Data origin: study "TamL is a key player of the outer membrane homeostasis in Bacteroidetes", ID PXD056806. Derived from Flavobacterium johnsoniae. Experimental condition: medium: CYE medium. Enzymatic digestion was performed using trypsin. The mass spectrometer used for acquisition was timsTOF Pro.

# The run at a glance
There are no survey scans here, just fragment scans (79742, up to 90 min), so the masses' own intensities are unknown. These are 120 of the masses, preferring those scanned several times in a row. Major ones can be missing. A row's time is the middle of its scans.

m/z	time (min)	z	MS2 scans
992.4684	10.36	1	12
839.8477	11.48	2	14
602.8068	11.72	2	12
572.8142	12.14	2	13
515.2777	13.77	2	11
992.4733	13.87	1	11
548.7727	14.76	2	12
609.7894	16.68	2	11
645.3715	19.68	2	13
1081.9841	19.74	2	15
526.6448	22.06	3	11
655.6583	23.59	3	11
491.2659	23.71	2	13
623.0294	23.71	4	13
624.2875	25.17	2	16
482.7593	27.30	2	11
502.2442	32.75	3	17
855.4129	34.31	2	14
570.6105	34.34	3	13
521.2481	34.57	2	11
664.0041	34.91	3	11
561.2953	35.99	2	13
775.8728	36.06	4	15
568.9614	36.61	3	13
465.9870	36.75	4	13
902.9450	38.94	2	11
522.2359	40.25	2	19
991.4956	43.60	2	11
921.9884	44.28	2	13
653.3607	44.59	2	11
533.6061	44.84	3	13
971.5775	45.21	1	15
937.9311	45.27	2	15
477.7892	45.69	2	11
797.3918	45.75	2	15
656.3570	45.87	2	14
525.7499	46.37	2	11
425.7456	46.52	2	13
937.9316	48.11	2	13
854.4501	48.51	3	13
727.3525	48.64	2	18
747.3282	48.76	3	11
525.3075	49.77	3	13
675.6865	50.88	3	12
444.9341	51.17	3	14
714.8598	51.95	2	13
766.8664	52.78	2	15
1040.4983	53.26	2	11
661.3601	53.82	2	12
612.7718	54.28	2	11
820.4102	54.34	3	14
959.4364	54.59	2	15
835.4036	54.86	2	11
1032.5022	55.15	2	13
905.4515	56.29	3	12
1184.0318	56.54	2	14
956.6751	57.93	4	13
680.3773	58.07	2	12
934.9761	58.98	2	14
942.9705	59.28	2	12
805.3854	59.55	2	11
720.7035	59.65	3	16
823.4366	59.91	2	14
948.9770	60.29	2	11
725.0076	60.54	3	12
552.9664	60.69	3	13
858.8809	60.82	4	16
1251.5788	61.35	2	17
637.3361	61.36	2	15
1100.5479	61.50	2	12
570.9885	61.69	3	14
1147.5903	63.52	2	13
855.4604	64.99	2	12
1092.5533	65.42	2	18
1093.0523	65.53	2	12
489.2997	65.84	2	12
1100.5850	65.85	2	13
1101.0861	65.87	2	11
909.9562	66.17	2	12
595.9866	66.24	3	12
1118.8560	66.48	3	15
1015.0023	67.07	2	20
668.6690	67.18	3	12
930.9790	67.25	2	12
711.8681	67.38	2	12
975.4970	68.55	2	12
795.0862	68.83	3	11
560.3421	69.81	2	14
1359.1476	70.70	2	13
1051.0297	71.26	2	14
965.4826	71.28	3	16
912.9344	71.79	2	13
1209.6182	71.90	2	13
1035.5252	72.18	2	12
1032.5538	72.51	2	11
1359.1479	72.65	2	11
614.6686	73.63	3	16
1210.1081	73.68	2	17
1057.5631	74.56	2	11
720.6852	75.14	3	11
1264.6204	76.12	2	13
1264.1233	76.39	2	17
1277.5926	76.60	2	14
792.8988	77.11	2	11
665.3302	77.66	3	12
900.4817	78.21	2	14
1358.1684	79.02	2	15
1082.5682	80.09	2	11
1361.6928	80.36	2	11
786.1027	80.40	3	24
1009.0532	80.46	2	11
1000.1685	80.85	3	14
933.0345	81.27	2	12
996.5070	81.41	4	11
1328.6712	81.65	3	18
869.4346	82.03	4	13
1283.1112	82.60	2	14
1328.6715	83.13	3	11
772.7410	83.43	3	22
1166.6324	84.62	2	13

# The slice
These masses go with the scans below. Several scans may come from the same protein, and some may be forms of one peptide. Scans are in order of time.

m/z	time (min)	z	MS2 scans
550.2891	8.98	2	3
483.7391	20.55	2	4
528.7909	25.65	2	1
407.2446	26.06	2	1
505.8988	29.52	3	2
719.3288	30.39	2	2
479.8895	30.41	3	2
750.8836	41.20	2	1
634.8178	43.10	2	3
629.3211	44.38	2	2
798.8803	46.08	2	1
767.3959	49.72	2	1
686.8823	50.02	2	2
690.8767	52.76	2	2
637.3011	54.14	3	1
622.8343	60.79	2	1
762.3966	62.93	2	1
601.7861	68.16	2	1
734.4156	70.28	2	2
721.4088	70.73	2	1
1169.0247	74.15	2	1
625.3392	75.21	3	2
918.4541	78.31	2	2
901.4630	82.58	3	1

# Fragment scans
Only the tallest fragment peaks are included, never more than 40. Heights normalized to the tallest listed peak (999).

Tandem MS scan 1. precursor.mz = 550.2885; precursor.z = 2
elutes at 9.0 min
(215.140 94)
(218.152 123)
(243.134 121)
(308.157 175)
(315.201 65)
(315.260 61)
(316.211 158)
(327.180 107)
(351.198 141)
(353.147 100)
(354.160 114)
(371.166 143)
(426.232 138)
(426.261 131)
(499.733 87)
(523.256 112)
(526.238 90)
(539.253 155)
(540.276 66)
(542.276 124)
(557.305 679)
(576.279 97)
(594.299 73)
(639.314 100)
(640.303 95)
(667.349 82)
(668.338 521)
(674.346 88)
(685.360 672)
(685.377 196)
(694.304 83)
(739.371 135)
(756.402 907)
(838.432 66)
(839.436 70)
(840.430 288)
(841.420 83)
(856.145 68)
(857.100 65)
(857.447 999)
First choice: EITAQNQPAK (confidence 0.99)
From: 16S rRNA (Cytosine967-C5)-methyltransferase (SAMN05444388_102336, A0A1M5J1I5)
What each peak is:
- y(2) +AK, 218.152
- y(3) +P, 315.201
- y(5) +NQ, 557.305
- y(6) +Q, 685.360
- y(7) +A, 756.402
- y(8) +T, 857.447
- b(2) +EI, 243.134
- y(4)-17, 426.232
- y(5)-17, 540.276
- y(6)-17, 668.338
- y(7)-17, 739.371
- y(8)-18, 839.436
- y(8)-17, 840.430
- b(6)-18, 639.314
- b(6)-17, 640.303
- a(2), 215.140
- int(QNQ), 371.166

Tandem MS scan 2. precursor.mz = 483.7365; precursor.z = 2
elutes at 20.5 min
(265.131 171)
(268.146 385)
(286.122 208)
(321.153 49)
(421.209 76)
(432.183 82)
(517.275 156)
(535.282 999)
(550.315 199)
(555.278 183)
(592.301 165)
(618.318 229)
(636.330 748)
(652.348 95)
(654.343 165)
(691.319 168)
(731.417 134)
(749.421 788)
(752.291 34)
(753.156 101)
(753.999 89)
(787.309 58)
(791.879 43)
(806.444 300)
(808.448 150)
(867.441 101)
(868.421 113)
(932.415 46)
First choice: C[Carbamidomethyl]GLTPQYK (confidence 0.98)
From: Glutathione peroxidase (BKM63_18440, A0A1J7C583)
What each peak is:
- y(4), 535.282
- y(4)^2+, 268.146
- y(5) +T, 636.330
- y(6) +L, 749.421
- y(7) +G, 806.444
- b(4), 432.183
- y(3)-17, 421.209
- y(4)-18, 517.275
- y(5)-18, 618.318
- y(6)-18, 731.417

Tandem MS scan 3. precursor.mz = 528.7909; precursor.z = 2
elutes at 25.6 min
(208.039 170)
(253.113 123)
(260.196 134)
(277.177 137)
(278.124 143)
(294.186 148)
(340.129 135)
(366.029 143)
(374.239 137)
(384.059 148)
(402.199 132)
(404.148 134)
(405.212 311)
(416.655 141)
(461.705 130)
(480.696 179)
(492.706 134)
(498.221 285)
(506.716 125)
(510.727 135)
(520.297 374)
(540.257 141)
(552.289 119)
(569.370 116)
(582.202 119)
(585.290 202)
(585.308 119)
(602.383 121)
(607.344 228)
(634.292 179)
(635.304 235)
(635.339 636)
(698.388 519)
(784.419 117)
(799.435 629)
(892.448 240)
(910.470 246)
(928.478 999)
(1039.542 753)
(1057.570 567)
First choice: KETIYQFK (confidence 0.99)
From: Glutathione peroxidase (BKM63_18440, A0A1J7C583)
What each peak is:
- y(2) +FK, 294.186
- y(4) +YQ, 585.308
- y(5) +I, 698.388
- y(6) +T, 799.435
- y(7) +E, 928.478
- b(5), 635.339
- b(7) +QF, 910.470
- y(3)-17, 405.212
- b(7)-18, 892.448
- a(5), 607.344

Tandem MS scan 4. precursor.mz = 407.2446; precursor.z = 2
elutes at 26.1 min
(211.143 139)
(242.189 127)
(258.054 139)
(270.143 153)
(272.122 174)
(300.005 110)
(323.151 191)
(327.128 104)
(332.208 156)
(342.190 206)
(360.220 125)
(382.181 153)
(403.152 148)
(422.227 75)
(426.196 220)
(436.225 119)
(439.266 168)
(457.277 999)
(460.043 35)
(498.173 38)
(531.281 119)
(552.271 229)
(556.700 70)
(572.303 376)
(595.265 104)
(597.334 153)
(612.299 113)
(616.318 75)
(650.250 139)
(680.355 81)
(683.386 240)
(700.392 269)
First choice: LKDPNVK (confidence 0.95)
From: Succinate--CoA ligase [ADP-forming] subunit beta (sucC, A5FHX8)
What each peak is:
- y(3) +NVK, 360.220
- y(4) +P, 457.277
- y(5) +D, 572.303
- y(6) +K, 700.392
- b(2) +LK, 242.189
- y(4)-18, 439.266
- y(6)-17, 683.386
- y(6)-17^2+, 342.190
- int(DPN), 327.128
- int(DPNV), 426.196

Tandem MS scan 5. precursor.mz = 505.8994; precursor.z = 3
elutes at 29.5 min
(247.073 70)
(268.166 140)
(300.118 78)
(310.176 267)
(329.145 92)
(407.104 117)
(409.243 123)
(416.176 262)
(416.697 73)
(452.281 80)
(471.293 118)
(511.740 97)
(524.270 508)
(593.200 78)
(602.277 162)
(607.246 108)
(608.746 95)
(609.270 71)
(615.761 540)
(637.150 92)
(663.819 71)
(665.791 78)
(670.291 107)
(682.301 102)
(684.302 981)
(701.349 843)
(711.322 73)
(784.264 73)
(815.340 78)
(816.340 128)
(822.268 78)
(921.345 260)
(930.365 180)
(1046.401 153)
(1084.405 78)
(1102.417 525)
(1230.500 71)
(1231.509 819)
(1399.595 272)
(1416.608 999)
First choice: VSVKGDDMC[Carbamidomethyl]DVYK (confidence 0.99)
From: Glutathione peroxidase (BKM63_18440, A0A1J7C583)
What each peak is:
- y(2) +YK, 310.176
- y(3) +V, 409.243
- y(4) +D, 524.270
- y(5) +C[Carbamidomethyl], 684.302
- y(6) +M, 815.340
- y(7) +D, 930.365
- y(9) +GD, 1102.417
- y(10) +K, 1230.500
- y(10)^2+, 615.761
- y(12) +SV, 1416.608
- b(5), 471.293
- b(7) +DD, 701.349
- b(8)^2+ +M, 416.697
- y(9)-18, 1084.405
- y(10)-17^2+, 607.246
- y(12)-17, 1399.595
- b(3)-18, 268.166
- int(DM), 247.073
- int(DMC[Carbamidomethyl]), 407.104
- int(KGDD), 416.176

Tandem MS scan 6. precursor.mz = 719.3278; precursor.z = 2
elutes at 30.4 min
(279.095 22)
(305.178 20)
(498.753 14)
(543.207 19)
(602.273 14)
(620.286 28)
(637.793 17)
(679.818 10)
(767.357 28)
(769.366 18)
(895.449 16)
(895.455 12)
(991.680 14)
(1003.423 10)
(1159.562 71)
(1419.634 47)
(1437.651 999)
First choice: YDYTKFEGETGK (confidence 0.99)
From: Enolase (eno, A5FN12)
What each peak is:
- y(3) +TGK, 305.178
- y(6) +EGE, 620.286
- y(7) +F, 767.357
- y(8) +K, 895.455
- y(9)^2+ +T, 498.753
- y(10) +Y, 1159.562
- y(11)^2+ +D, 637.793
- b(2) +YD, 279.095
- b(4) +YT, 543.207
- y(6)-18, 602.273
- prec, 1437.651

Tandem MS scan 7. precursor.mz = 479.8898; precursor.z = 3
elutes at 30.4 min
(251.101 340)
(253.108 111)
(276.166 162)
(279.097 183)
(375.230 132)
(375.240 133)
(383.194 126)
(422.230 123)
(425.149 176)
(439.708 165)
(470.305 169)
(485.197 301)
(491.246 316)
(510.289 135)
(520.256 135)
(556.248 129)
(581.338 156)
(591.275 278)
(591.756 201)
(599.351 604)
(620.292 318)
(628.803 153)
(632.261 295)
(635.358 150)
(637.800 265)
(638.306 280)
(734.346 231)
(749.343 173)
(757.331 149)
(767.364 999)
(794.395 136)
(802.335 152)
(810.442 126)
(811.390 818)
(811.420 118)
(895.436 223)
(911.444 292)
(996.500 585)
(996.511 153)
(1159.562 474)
The same neutral mass as scan 6, in a different charge state and at about the same time. The peaks in common include that scan's b(2), y(6), y(7), y(8), y(10) and y(11)^2+.
First choice: YDYTKFEGETGK (confidence 0.99)
From: Enolase (eno, A5FN12)
What each peak is:
- y(5), 491.246
- y(6) +E, 620.292
- y(7) +F, 767.364
- y(8) +K, 895.436
- y(9) +T, 996.500
- y(10) +Y, 1159.562
- y(11)^2+ +D, 637.800
- b(2) +YD, 279.097
- y(7)-18, 749.343
- y(8)-17^2+, 439.708
- y(11)-18^2+, 628.803
- a(2), 251.101
- y(11)^2+ 13C, 638.306

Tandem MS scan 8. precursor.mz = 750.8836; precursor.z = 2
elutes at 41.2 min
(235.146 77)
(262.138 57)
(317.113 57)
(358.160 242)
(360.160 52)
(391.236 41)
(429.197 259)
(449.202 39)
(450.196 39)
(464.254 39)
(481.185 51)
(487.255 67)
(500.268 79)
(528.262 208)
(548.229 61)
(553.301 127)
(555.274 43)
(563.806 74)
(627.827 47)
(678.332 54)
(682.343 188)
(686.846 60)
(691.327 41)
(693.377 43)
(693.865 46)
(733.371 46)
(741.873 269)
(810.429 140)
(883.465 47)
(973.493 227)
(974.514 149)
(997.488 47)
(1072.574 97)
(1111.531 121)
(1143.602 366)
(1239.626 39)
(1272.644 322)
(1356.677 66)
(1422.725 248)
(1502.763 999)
First choice: DLEAVYKEYKDK (confidence 0.99)
From: Glutathione peroxidase (BKM63_18440, A0A1J7C583)
What each peak is:
- y(2) +DK, 262.138
- y(4) +YK, 553.301
- y(5) +E, 682.343
- y(6) +K, 810.429
- y(7) +Y, 973.493
- y(7)^2+, 487.255
- y(8) +V, 1072.574
- y(9) +A, 1143.602
- y(10) +E, 1272.644
- y(11)^2+ +L, 693.377
- b(3) +DLE, 358.160
- b(4) +A, 429.197
- b(5) +V, 528.262
- b(6) +Y, 691.327
- b(9) +KEY, 1111.531
- b(10) +K, 1239.626
- y(10)-18^2+, 627.827
- a(5), 500.268
- prec-18^2+, 741.873
- int(VYK), 391.236

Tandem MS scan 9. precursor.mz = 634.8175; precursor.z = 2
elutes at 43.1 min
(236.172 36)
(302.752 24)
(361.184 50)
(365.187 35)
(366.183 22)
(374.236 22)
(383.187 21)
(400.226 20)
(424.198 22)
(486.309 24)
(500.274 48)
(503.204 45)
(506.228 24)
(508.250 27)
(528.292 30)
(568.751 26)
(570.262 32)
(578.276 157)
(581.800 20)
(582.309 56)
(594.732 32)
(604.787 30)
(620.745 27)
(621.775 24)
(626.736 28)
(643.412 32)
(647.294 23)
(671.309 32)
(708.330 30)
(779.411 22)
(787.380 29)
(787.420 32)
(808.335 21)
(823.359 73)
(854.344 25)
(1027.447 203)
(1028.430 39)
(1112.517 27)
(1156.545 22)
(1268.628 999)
First choice: IKGFDEAFGER (confidence 0.99)
From: Glucose-6-phosphate 1-dehydrogenase (zwf, A5FAH4)
What each peak is:
- y(3) +GER, 361.184
- y(4) +F, 508.250
- y(6) +EA, 708.330
- y(7) +D, 823.359
- y(9) +GF, 1027.447
- y(10)^2+ +K, 578.276
- prec, 1268.628

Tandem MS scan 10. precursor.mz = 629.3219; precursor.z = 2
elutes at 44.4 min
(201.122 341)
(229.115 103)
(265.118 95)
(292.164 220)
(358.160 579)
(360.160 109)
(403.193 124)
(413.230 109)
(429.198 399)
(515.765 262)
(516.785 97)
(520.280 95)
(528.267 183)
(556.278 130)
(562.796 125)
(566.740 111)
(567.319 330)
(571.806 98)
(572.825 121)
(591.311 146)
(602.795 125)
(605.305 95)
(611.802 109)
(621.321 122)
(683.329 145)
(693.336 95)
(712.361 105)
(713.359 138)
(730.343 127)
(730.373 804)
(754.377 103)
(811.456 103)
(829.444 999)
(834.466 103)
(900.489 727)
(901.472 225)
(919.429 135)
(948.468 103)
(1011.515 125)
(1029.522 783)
Relative to scan 8, the neutral mass is about 243.12 Da lighter. Recurring here: scan 8's b(3), b(4) and b(5). Moved by the same mass: scan 8's y(6) to 567.319 (y(4) here), y(7) to 730.373 (y(5) here), y(8) to 829.444 (y(6) here), y(9) to 900.489 (y(7) here), y(10) to 1029.522 (y(8) here).
First choice: DLEAVYKEYK (confidence 0.99)
From: Glutathione peroxidase (BKM63_18440, A0A1J7C583)
What each peak is:
- y(4), 567.319
- y(5) +Y, 730.373
- y(6) +V, 829.444
- y(7) +A, 900.489
- y(8) +E, 1029.522
- y(9)^2+ +L, 571.806
- b(2) +DL, 229.115
- b(3) +E, 358.160
- b(4) +A, 429.198
- b(5) +V, 528.267
- b(8) +YKE, 948.468
- y(2)-18, 292.164
- y(5)-18, 712.361
- y(5)-17, 713.359
- y(8)-18, 1011.515
- y(9)-18^2+, 562.796
- a(2), 201.122
- int(VYKE), 520.280

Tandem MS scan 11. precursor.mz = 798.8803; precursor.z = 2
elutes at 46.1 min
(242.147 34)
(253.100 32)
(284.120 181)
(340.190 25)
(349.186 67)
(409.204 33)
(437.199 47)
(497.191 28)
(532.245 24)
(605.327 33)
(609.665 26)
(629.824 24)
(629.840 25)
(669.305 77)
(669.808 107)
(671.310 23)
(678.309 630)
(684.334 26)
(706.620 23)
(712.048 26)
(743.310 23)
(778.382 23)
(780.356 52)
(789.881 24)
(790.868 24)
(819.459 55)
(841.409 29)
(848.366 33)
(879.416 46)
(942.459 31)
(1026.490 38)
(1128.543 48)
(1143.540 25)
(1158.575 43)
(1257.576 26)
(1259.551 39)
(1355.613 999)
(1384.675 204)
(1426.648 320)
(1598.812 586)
First choice: GIAPDSNTETYVAMK (confidence 0.90)
From: Glucose-6-phosphate 1-dehydrogenase (zwf, A5FAH4)
What each peak is:
- y(3) +AMK, 349.186
- y(7), 841.409
- y(8) +T, 942.459
- y(10) +SN, 1143.540
- y(12) +PD, 1355.613
- y(12)^2+, 678.309
- y(13) +A, 1426.648
- b(3) +GIA, 242.147
- y(12)-18^2+, 669.305
- prec-18^2+, 789.881
- y(12)-18^2+ 13C, 669.808

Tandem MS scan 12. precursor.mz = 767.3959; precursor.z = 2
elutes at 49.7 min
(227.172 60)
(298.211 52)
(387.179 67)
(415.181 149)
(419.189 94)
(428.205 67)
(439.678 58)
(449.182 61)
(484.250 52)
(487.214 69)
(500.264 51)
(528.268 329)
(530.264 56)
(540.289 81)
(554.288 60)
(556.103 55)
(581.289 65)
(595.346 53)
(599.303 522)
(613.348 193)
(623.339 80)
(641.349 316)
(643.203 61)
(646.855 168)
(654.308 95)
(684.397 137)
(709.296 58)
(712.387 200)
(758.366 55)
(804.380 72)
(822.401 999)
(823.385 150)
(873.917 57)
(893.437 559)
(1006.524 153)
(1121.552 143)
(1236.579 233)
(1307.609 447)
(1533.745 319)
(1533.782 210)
First choice: IIADDIAPADYQTK (confidence 0.99)
From: Hydroxymethylglutaryl-CoA synthase (SAMN05444388_109141, A0A1M5S6V0)
What each peak is:
- y(5), 654.308
- y(7) +PA, 822.401
- y(8) +A, 893.437
- y(9) +I, 1006.524
- y(10) +D, 1121.552
- y(11) +D, 1236.579
- y(12) +A, 1307.609
- b(2) +II, 227.172
- b(3) +A, 298.211
- b(5) +DD, 528.268
- b(6) +I, 641.349
- b(7) +A, 712.387
- y(7)-18, 804.380
- b(6)-18, 623.339
- a(7), 684.397
- prec, 1533.782
- int(IADD), 415.181

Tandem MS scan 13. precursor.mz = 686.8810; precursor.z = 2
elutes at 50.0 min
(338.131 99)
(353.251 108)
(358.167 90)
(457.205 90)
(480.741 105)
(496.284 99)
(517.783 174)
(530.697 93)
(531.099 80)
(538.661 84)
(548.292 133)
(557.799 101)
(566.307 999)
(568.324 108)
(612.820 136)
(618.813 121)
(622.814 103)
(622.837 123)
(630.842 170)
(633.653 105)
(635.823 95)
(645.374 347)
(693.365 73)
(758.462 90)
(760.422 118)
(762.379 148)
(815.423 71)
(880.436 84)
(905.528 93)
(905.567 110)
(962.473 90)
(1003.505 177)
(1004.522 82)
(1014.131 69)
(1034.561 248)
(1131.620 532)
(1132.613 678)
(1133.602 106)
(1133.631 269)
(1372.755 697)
First choice: LQPEFIDNIRK (confidence 0.99)
From: 16S rRNA (Cytosine967-C5)-methyltransferase (SAMN05444388_102336, A0A1M5J1I5)
What each peak is:
- y(5), 645.374
- y(6) +I, 758.462
- y(7) +F, 905.528
- y(8) +E, 1034.561
- y(8)^2+, 517.783
- y(9) +P, 1131.620
- y(9)^2+, 566.307
- y(9)-17^2+, 557.799

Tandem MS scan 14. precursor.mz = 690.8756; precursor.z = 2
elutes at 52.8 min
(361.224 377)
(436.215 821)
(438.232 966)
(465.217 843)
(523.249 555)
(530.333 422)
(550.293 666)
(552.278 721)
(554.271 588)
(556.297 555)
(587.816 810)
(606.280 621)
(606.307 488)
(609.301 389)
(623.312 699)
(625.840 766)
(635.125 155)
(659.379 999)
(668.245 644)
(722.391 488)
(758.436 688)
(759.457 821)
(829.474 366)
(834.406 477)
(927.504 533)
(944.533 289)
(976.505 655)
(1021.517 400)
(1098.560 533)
First choice: GIVANN[Ammonia-loss]AVEAVAAAK (confidence 0.40) or GIVAN[Ammonia-loss]NAVEAVAAAK (confidence 0.30) or another sequence or form (confidence 0.30)
The peaks do not settle the modification site.
From: Succinate--CoA ligase [ADP-forming] subunit beta (sucC, A5FHX8), if the peptide is right
What each peak is (top candidate):
- y(6), 530.333
- y(7) +E, 659.379
- y(8) +V, 758.436
- y(9) +A, 829.474
- y(12)^2+ +ANN[Ammonia-loss], 556.297
- b(6), 552.278
- b(7) +A, 623.312
- b(8) +V, 722.391
- b(11) +EAV, 1021.517
- b(5)-17, 438.232
- b(7)-17, 606.280
- b(9)-17, 834.406

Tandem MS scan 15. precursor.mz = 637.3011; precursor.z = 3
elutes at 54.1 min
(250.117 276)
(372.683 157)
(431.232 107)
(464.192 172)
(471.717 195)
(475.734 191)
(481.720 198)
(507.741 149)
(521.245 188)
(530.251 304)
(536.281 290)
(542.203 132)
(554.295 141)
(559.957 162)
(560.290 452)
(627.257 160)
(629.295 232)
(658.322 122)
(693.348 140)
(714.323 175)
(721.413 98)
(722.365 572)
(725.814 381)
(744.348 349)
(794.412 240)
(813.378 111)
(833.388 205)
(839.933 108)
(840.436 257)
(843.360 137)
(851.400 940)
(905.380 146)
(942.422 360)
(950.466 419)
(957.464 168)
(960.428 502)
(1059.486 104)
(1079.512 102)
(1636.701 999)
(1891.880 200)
First choice: SKN[Deamidated]GLQDSEVEWNFQK (confidence 0.75) or SKNGLQ[Deamidated]DSEVEWNFQK (confidence 0.10) or another sequence or form (confidence 0.15)
The peaks do not settle the modification site.
From: Glutathione peroxidase (BKM63_18440, A0A1J7C583)
What each peak is (top candidate):
- y(4), 536.281
- y(5) +W, 722.365
- y(6) +E, 851.400
- y(7) +V, 950.466
- y(7)^2+, 475.734
- y(8) +E, 1079.512
- b(7), 744.348
- b(7)^2+, 372.683
- b(9) +SE, 960.428
- b(10) +V, 1059.486
- b(10)^2+, 530.251
- y(6)-18, 833.388
- b(8)-18, 813.378
- b(9)-18, 942.422
- b(9)-18^2+, 471.717
- b(10)-18^2+, 521.245

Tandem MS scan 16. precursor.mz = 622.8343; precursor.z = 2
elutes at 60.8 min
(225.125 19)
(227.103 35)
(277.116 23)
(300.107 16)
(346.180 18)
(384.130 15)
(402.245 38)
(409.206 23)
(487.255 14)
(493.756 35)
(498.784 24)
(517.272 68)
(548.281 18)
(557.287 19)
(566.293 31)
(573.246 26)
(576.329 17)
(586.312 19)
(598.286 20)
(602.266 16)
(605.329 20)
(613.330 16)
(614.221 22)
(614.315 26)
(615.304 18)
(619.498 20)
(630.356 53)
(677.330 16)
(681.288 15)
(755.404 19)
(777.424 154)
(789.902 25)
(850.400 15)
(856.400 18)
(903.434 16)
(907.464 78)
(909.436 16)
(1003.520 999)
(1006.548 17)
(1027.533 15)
Compared with scan 13, the neutral mass is about 128.09 Da lighter. Shifted by that mass: scan 13's y(5) to 517.272 (y(4) here), y(6) to 630.356 (y(5) here), y(7) to 777.424 (y(6) here), y(9) to 1003.520 (y(8) here).
First choice: LQPEFIDNIR (confidence 0.99)
From: 16S rRNA (Cytosine967-C5)-methyltransferase (SAMN05444388_102336, A0A1M5J1I5)
What each peak is:
- y(3) +NIR, 402.245
- y(4) +D, 517.272
- y(5) +I, 630.356
- y(6) +F, 777.424
- y(8) +PE, 1003.520
- y(9)^2+ +Q, 566.293
- y(5)-17, 613.330
- y(9)-18^2+, 557.287
- b(2)-17, 225.125
- b(5)-17, 598.286
- prec-17^2+, 614.315
- int(PE), 227.103
- int(EF), 277.116
- int(PEFI), 487.255

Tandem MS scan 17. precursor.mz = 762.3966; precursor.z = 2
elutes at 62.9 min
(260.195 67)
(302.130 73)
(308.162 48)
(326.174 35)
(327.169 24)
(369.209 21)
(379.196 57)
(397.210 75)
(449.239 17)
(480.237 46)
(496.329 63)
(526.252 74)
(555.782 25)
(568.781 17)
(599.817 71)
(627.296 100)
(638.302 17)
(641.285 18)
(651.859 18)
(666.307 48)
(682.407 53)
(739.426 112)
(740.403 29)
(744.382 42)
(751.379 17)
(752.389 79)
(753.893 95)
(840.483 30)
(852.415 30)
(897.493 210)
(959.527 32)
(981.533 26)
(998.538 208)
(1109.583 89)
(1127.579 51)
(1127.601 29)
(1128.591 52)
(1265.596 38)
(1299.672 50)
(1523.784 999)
First choice: [Gln->pyro-Glu]-QLTAETGTGWHVIK (confidence 0.99)
From: Succinate--CoA ligase [ADP-forming] subunit beta (sucC, A5FHX8)
What each peak is:
- y(2) +IK, 260.195
- y(4) +HV, 496.329
- y(5) +W, 682.407
- y(6) +G, 739.426
- y(7) +T, 840.483
- y(8) +G, 897.493
- y(9) +T, 998.538
- y(10) +E, 1127.579
- y(11)^2+ +A, 599.817
- y(12) +T, 1299.672
- b(3) +[Gln->pyro-Glu]-QLT, 326.174
- b(4) +A, 397.210
- b(5) +E, 526.252
- b(6) +T, 627.296
- y(9)-17, 981.533
- y(10)-18, 1109.583
- y(10)-17^2+, 555.782
- b(3)-18, 308.162
- b(4)-18, 379.196
- b(7)-18, 666.307
- prec-17^2+, 753.893
- prec, 1523.784
- int(GWHV), 480.237
- y(10) 13C, 1128.591

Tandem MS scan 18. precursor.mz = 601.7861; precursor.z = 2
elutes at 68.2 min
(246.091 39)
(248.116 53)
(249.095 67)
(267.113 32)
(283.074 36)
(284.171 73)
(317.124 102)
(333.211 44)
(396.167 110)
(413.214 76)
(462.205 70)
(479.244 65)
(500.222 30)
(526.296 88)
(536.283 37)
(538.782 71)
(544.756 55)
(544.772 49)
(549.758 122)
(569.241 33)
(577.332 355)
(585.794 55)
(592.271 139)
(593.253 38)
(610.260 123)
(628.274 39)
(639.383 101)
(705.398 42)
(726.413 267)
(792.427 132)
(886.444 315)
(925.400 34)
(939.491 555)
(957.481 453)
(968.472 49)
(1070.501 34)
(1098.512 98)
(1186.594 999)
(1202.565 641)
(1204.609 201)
First choice: DM[Oxidation]DWIIEHK (confidence 0.40) or another sequence or form (confidence 0.60)
From: Glycerophosphoryl diester phosphodiesterase (SAMN05444388_10455, A0A1M5M5M3), if the peptide is right
What each peak is:
- y(2) +HK, 284.171
- y(3) +E, 413.214
- y(4) +I, 526.296
- y(5) +I, 639.383
- y(8)-17, 1070.501

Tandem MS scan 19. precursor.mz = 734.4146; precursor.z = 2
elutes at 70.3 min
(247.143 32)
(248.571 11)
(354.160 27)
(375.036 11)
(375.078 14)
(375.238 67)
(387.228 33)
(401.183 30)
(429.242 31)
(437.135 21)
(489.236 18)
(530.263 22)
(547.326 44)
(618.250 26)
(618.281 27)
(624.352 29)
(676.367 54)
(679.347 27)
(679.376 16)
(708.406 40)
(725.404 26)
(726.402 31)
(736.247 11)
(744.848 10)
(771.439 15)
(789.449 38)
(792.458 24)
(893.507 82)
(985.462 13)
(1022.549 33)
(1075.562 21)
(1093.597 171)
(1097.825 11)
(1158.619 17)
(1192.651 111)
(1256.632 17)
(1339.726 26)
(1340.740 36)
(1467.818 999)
First choice: KFVAETIYEIVR (confidence 0.99)
From: 16S rRNA (Cytosine967-C5)-methyltransferase (SAMN05444388_102336, A0A1M5J1I5)
What each peak is:
- y(5), 679.376
- y(6) +I, 792.458
- y(7) +T, 893.507
- y(8) +E, 1022.549
- y(9) +A, 1093.597
- y(10) +V, 1192.651
- y(11) +F, 1339.726
- b(3) +KFV, 375.238
- b(6) +AET, 676.367
- b(7) +I, 789.449
- b(7)-18, 771.439
- prec-18^2+, 725.404
- prec, 1467.818
- y(11) 13C, 1340.740

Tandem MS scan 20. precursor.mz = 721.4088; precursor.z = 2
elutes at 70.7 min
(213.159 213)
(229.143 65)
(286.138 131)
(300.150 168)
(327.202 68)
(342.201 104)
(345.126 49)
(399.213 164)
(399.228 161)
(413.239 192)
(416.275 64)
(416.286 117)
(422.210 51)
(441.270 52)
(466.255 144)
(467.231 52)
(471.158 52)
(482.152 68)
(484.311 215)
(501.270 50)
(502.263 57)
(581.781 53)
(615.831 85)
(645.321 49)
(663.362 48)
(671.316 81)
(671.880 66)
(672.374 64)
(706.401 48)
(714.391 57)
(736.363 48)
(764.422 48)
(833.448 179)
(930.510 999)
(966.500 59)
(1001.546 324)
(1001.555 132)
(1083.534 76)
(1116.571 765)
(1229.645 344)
First choice: VLIDAPC[Carbamidomethyl]SGLGVLK (confidence 0.99)
From: 16S rRNA (Cytosine967-C5)-methyltransferase (SAMN05444388_102336, A0A1M5J1I5)
What each peak is:
- y(4), 416.286
- y(8), 833.448
- y(9) +P, 930.510
- y(10) +A, 1001.546
- y(10)^2+, 501.270
- y(11) +D, 1116.571
- y(12) +I, 1229.645
- y(13)^2+ +L, 671.880
- b(2) +VL, 213.159
- b(4) +ID, 441.270
- b(11), 1083.534
- y(13)-17^2+, 663.362
- int(GLGV), 327.202
- int(LID), 342.201
- int(LIDA), 413.239

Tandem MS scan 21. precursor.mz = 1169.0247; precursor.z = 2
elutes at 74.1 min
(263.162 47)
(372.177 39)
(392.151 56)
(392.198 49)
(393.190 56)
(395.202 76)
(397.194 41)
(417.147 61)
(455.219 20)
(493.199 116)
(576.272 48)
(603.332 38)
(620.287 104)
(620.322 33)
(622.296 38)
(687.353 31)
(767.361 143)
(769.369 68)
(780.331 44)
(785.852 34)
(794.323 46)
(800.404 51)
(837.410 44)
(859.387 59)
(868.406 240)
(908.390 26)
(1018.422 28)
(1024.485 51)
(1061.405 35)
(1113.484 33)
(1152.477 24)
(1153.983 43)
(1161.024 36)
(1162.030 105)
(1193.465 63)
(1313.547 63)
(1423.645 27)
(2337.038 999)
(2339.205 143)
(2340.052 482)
First choice: EIETFC[Carbamidomethyl]QQNYGVTFPMMNK (confidence 0.90)
From: Glutathione peroxidase (BKM63_18440, A0A1J7C583)
What each peak is:
- y(3) +MNK, 392.198
- y(6) +FPM, 767.361
- y(7) +T, 868.406
- y(9) +GV, 1024.485
- y(14)^2+, 859.387
- b(3) +EIE, 372.177
- b(5) +TF, 620.287
- b(6) +C[Carbamidomethyl], 780.331
- b(7) +Q, 908.390
- b(10) +QNY, 1313.547
- b(4)-18, 455.219
- b(8)-18, 1018.422
- prec, 2337.038

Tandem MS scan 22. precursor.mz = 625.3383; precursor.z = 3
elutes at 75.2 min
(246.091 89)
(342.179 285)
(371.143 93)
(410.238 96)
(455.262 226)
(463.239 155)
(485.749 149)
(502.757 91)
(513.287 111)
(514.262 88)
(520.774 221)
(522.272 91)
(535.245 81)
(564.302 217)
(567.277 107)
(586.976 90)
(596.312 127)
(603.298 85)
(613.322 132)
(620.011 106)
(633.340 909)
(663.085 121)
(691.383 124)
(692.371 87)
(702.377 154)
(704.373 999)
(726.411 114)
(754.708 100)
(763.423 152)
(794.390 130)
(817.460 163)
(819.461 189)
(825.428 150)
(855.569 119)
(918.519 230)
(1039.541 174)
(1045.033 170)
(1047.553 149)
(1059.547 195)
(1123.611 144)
First choice: VNQIGTLTETIAAVNMAK (confidence 0.99)
From: Enolase (eno, A5FN12)
What each peak is:
- y(4), 463.239
- y(6) +AV, 633.340
- y(7) +A, 704.373
- y(8) +I, 817.460
- y(9) +T, 918.519
- y(10) +E, 1047.553
- b(3) +VNQ, 342.179
- b(4) +I, 455.262
- b(6) +GT, 613.322
- b(7) +L, 726.411
- b(6)-17, 596.312
- b(10)-18, 1039.541
- int(NM), 246.091

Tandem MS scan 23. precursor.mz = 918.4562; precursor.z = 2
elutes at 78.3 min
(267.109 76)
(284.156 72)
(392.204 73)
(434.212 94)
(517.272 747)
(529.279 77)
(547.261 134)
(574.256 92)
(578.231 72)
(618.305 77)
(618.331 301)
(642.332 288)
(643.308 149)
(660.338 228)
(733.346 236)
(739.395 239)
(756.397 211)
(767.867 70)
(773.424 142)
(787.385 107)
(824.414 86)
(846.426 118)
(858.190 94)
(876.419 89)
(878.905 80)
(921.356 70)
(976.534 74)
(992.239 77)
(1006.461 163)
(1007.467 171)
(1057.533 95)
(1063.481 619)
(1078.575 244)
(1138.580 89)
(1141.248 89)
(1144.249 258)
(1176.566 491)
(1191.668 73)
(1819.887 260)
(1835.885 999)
First choice: STLMNLLGC[Carbamidomethyl]LDTPTSGR (confidence 0.99)
From: Macrolide ABC transporter ATP-binding protein (BKM63_01065, A0A1J7CDA8)
What each peak is:
- y(5), 517.272
- y(7) +DT, 733.346
- y(8) +L, 846.426
- y(9) +C[Carbamidomethyl], 1006.461
- y(10) +G, 1063.481
- y(11) +L, 1176.566
- y(14)^2+ +MNL, 767.867
- y(15)^2+ +L, 824.414
- b(5), 547.261
- b(6) +L, 660.338
- b(7) +L, 773.424
- b(3)-18, 284.156
- b(6)-18, 642.332
- b(6)-17, 643.308
- b(7)-17, 756.397
- y(9) 13C, 1007.467

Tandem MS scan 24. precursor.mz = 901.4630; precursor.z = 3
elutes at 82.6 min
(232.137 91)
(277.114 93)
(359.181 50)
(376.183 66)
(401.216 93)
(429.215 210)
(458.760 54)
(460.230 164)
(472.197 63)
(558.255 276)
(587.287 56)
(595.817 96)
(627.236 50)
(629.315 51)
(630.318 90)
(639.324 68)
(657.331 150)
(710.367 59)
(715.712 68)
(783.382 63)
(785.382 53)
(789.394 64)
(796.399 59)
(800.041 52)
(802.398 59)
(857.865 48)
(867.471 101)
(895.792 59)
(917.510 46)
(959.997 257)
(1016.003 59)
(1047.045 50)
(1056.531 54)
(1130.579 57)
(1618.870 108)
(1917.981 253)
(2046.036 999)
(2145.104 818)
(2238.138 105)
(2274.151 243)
First choice: [Gln->pyro-Glu]-QGLFEVQDANSQLVAGFLDVKPGMR (confidence 0.90)
From: 16S rRNA (Cytosine967-C5)-methyltransferase (SAMN05444388_102336, A0A1M5J1I5)
What each peak is:
- y(4), 460.230
- y(11)^2+, 595.817
- y(18), 1917.981
- y(19) +Q, 2046.036
- y(20) +V, 2145.104
- y(21) +E, 2274.151
- b(4), 429.215
- b(5) +E, 558.255
- b(6) +V, 657.331
- b(7) +Q, 785.382
- a(4), 401.216
- prec-17^3+, 895.792
- int(FEV), 376.183

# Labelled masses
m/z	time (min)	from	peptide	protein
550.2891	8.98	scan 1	EITAQNQPAK	16S rRNA (Cytosine967-C5)-methyltransferase (A0A1M5J1I5)
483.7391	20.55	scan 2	C[Carbamidomethyl]GLTPQYK	Glutathione peroxidase (A0A1J7C583)
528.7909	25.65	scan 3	KETIYQFK	Glutathione peroxidase (A0A1J7C583)
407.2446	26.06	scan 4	LKDPNVK	sucC
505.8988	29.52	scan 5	VSVKGDDMC[Carbamidomethyl]DVYK	Glutathione peroxidase (A0A1J7C583)
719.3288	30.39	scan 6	YDYTKFEGETGK	eno
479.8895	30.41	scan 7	YDYTKFEGETGK	eno
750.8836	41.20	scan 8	DLEAVYKEYKDK	Glutathione peroxidase (A0A1J7C583)
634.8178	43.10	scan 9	IKGFDEAFGER	zwf
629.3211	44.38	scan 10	DLEAVYKEYK	Glutathione peroxidase (A0A1J7C583)
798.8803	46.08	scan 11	GIAPDSNTETYVAMK	zwf
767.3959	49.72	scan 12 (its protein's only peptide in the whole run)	IIADDIAPADYQTK	Hydroxymethylglutaryl-CoA synthase (A0A1M5S6V0) (rests on one peptide)
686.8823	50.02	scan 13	LQPEFIDNIRK	16S rRNA (Cytosine967-C5)-methyltransferase (A0A1M5J1I5)
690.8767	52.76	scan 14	GIVANN[Ammonia-loss]AVEAVAAAK (only a guess)	sucC, if the peptide is right
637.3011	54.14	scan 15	SKN[Deamidated]GLQDSEVEWNFQK (site uncertain)	Glutathione peroxidase (A0A1J7C583)
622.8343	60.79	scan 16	LQPEFIDNIR	16S rRNA (Cytosine967-C5)-methyltransferase (A0A1M5J1I5)
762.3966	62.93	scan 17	[Gln->pyro-Glu]-QLTAETGTGWHVIK	sucC
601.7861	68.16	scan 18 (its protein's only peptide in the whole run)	DM[Oxidation]DWIIEHK (only a guess)	Glycerophosphoryl diester phosphodiesterase (A0A1M5M5M3), if the peptide is right (rests on one peptide)
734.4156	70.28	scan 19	KFVAETIYEIVR	16S rRNA (Cytosine967-C5)-methyltransferase (A0A1M5J1I5)
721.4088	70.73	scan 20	VLIDAPC[Carbamidomethyl]SGLGVLK	16S rRNA (Cytosine967-C5)-methyltransferase (A0A1M5J1I5)
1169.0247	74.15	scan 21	EIETFC[Carbamidomethyl]QQNYGVTFPMMNK	Glutathione peroxidase (A0A1J7C583)
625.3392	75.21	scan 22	VNQIGTLTETIAAVNMAK	eno
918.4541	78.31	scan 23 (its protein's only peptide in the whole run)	STLMNLLGC[Carbamidomethyl]LDTPTSGR	Macrolide ABC transporter ATP-binding protein (A0A1J7CDA8) (rests on one peptide)
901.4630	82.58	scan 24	[Gln->pyro-Glu]-QGLFEVQDANSQLVAGFLDVKPGMR	16S rRNA (Cytosine967-C5)-methyltransferase (A0A1M5J1I5)

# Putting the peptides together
- Scans 1, 13, 16, 19, 20 and 24: 6 peptides of 16S rRNA (Cytosine967-C5)-methyltransferase (SAMN05444388_102336, A0A1M5J1I5). These scans cover residues 45-56, 142-151, 203-227, 298-311 and 320-330 of its 404 residues.
- Scans 2, 3, 5, 8, 10, 15 and 21: 7 peptides of Glutathione peroxidase (BKM63_18440, A0A1J7C583). These scans cover residues 37-44, 72-91, 113-144 and 150-165 of its 195 residues.
- Scans 4 and 17: 2 peptides of Succinate--CoA ligase [ADP-forming] subunit beta (sucC, A5FHX8). These scans cover residues 37-50 and 315-321 of its 397 residues. Scan 14 may belong here too.
- Scans 6, 7 and 22: 2 peptides of Enolase (eno, A5FN12). These scans cover residues 254-265 and 342-359 of its 430 residues.
- Scans 9 and 11: 2 peptides of Glucose-6-phosphate 1-dehydrogenase (zwf, A5FAH4). These scans cover residues 107-117 and 315-329 of its 509 residues.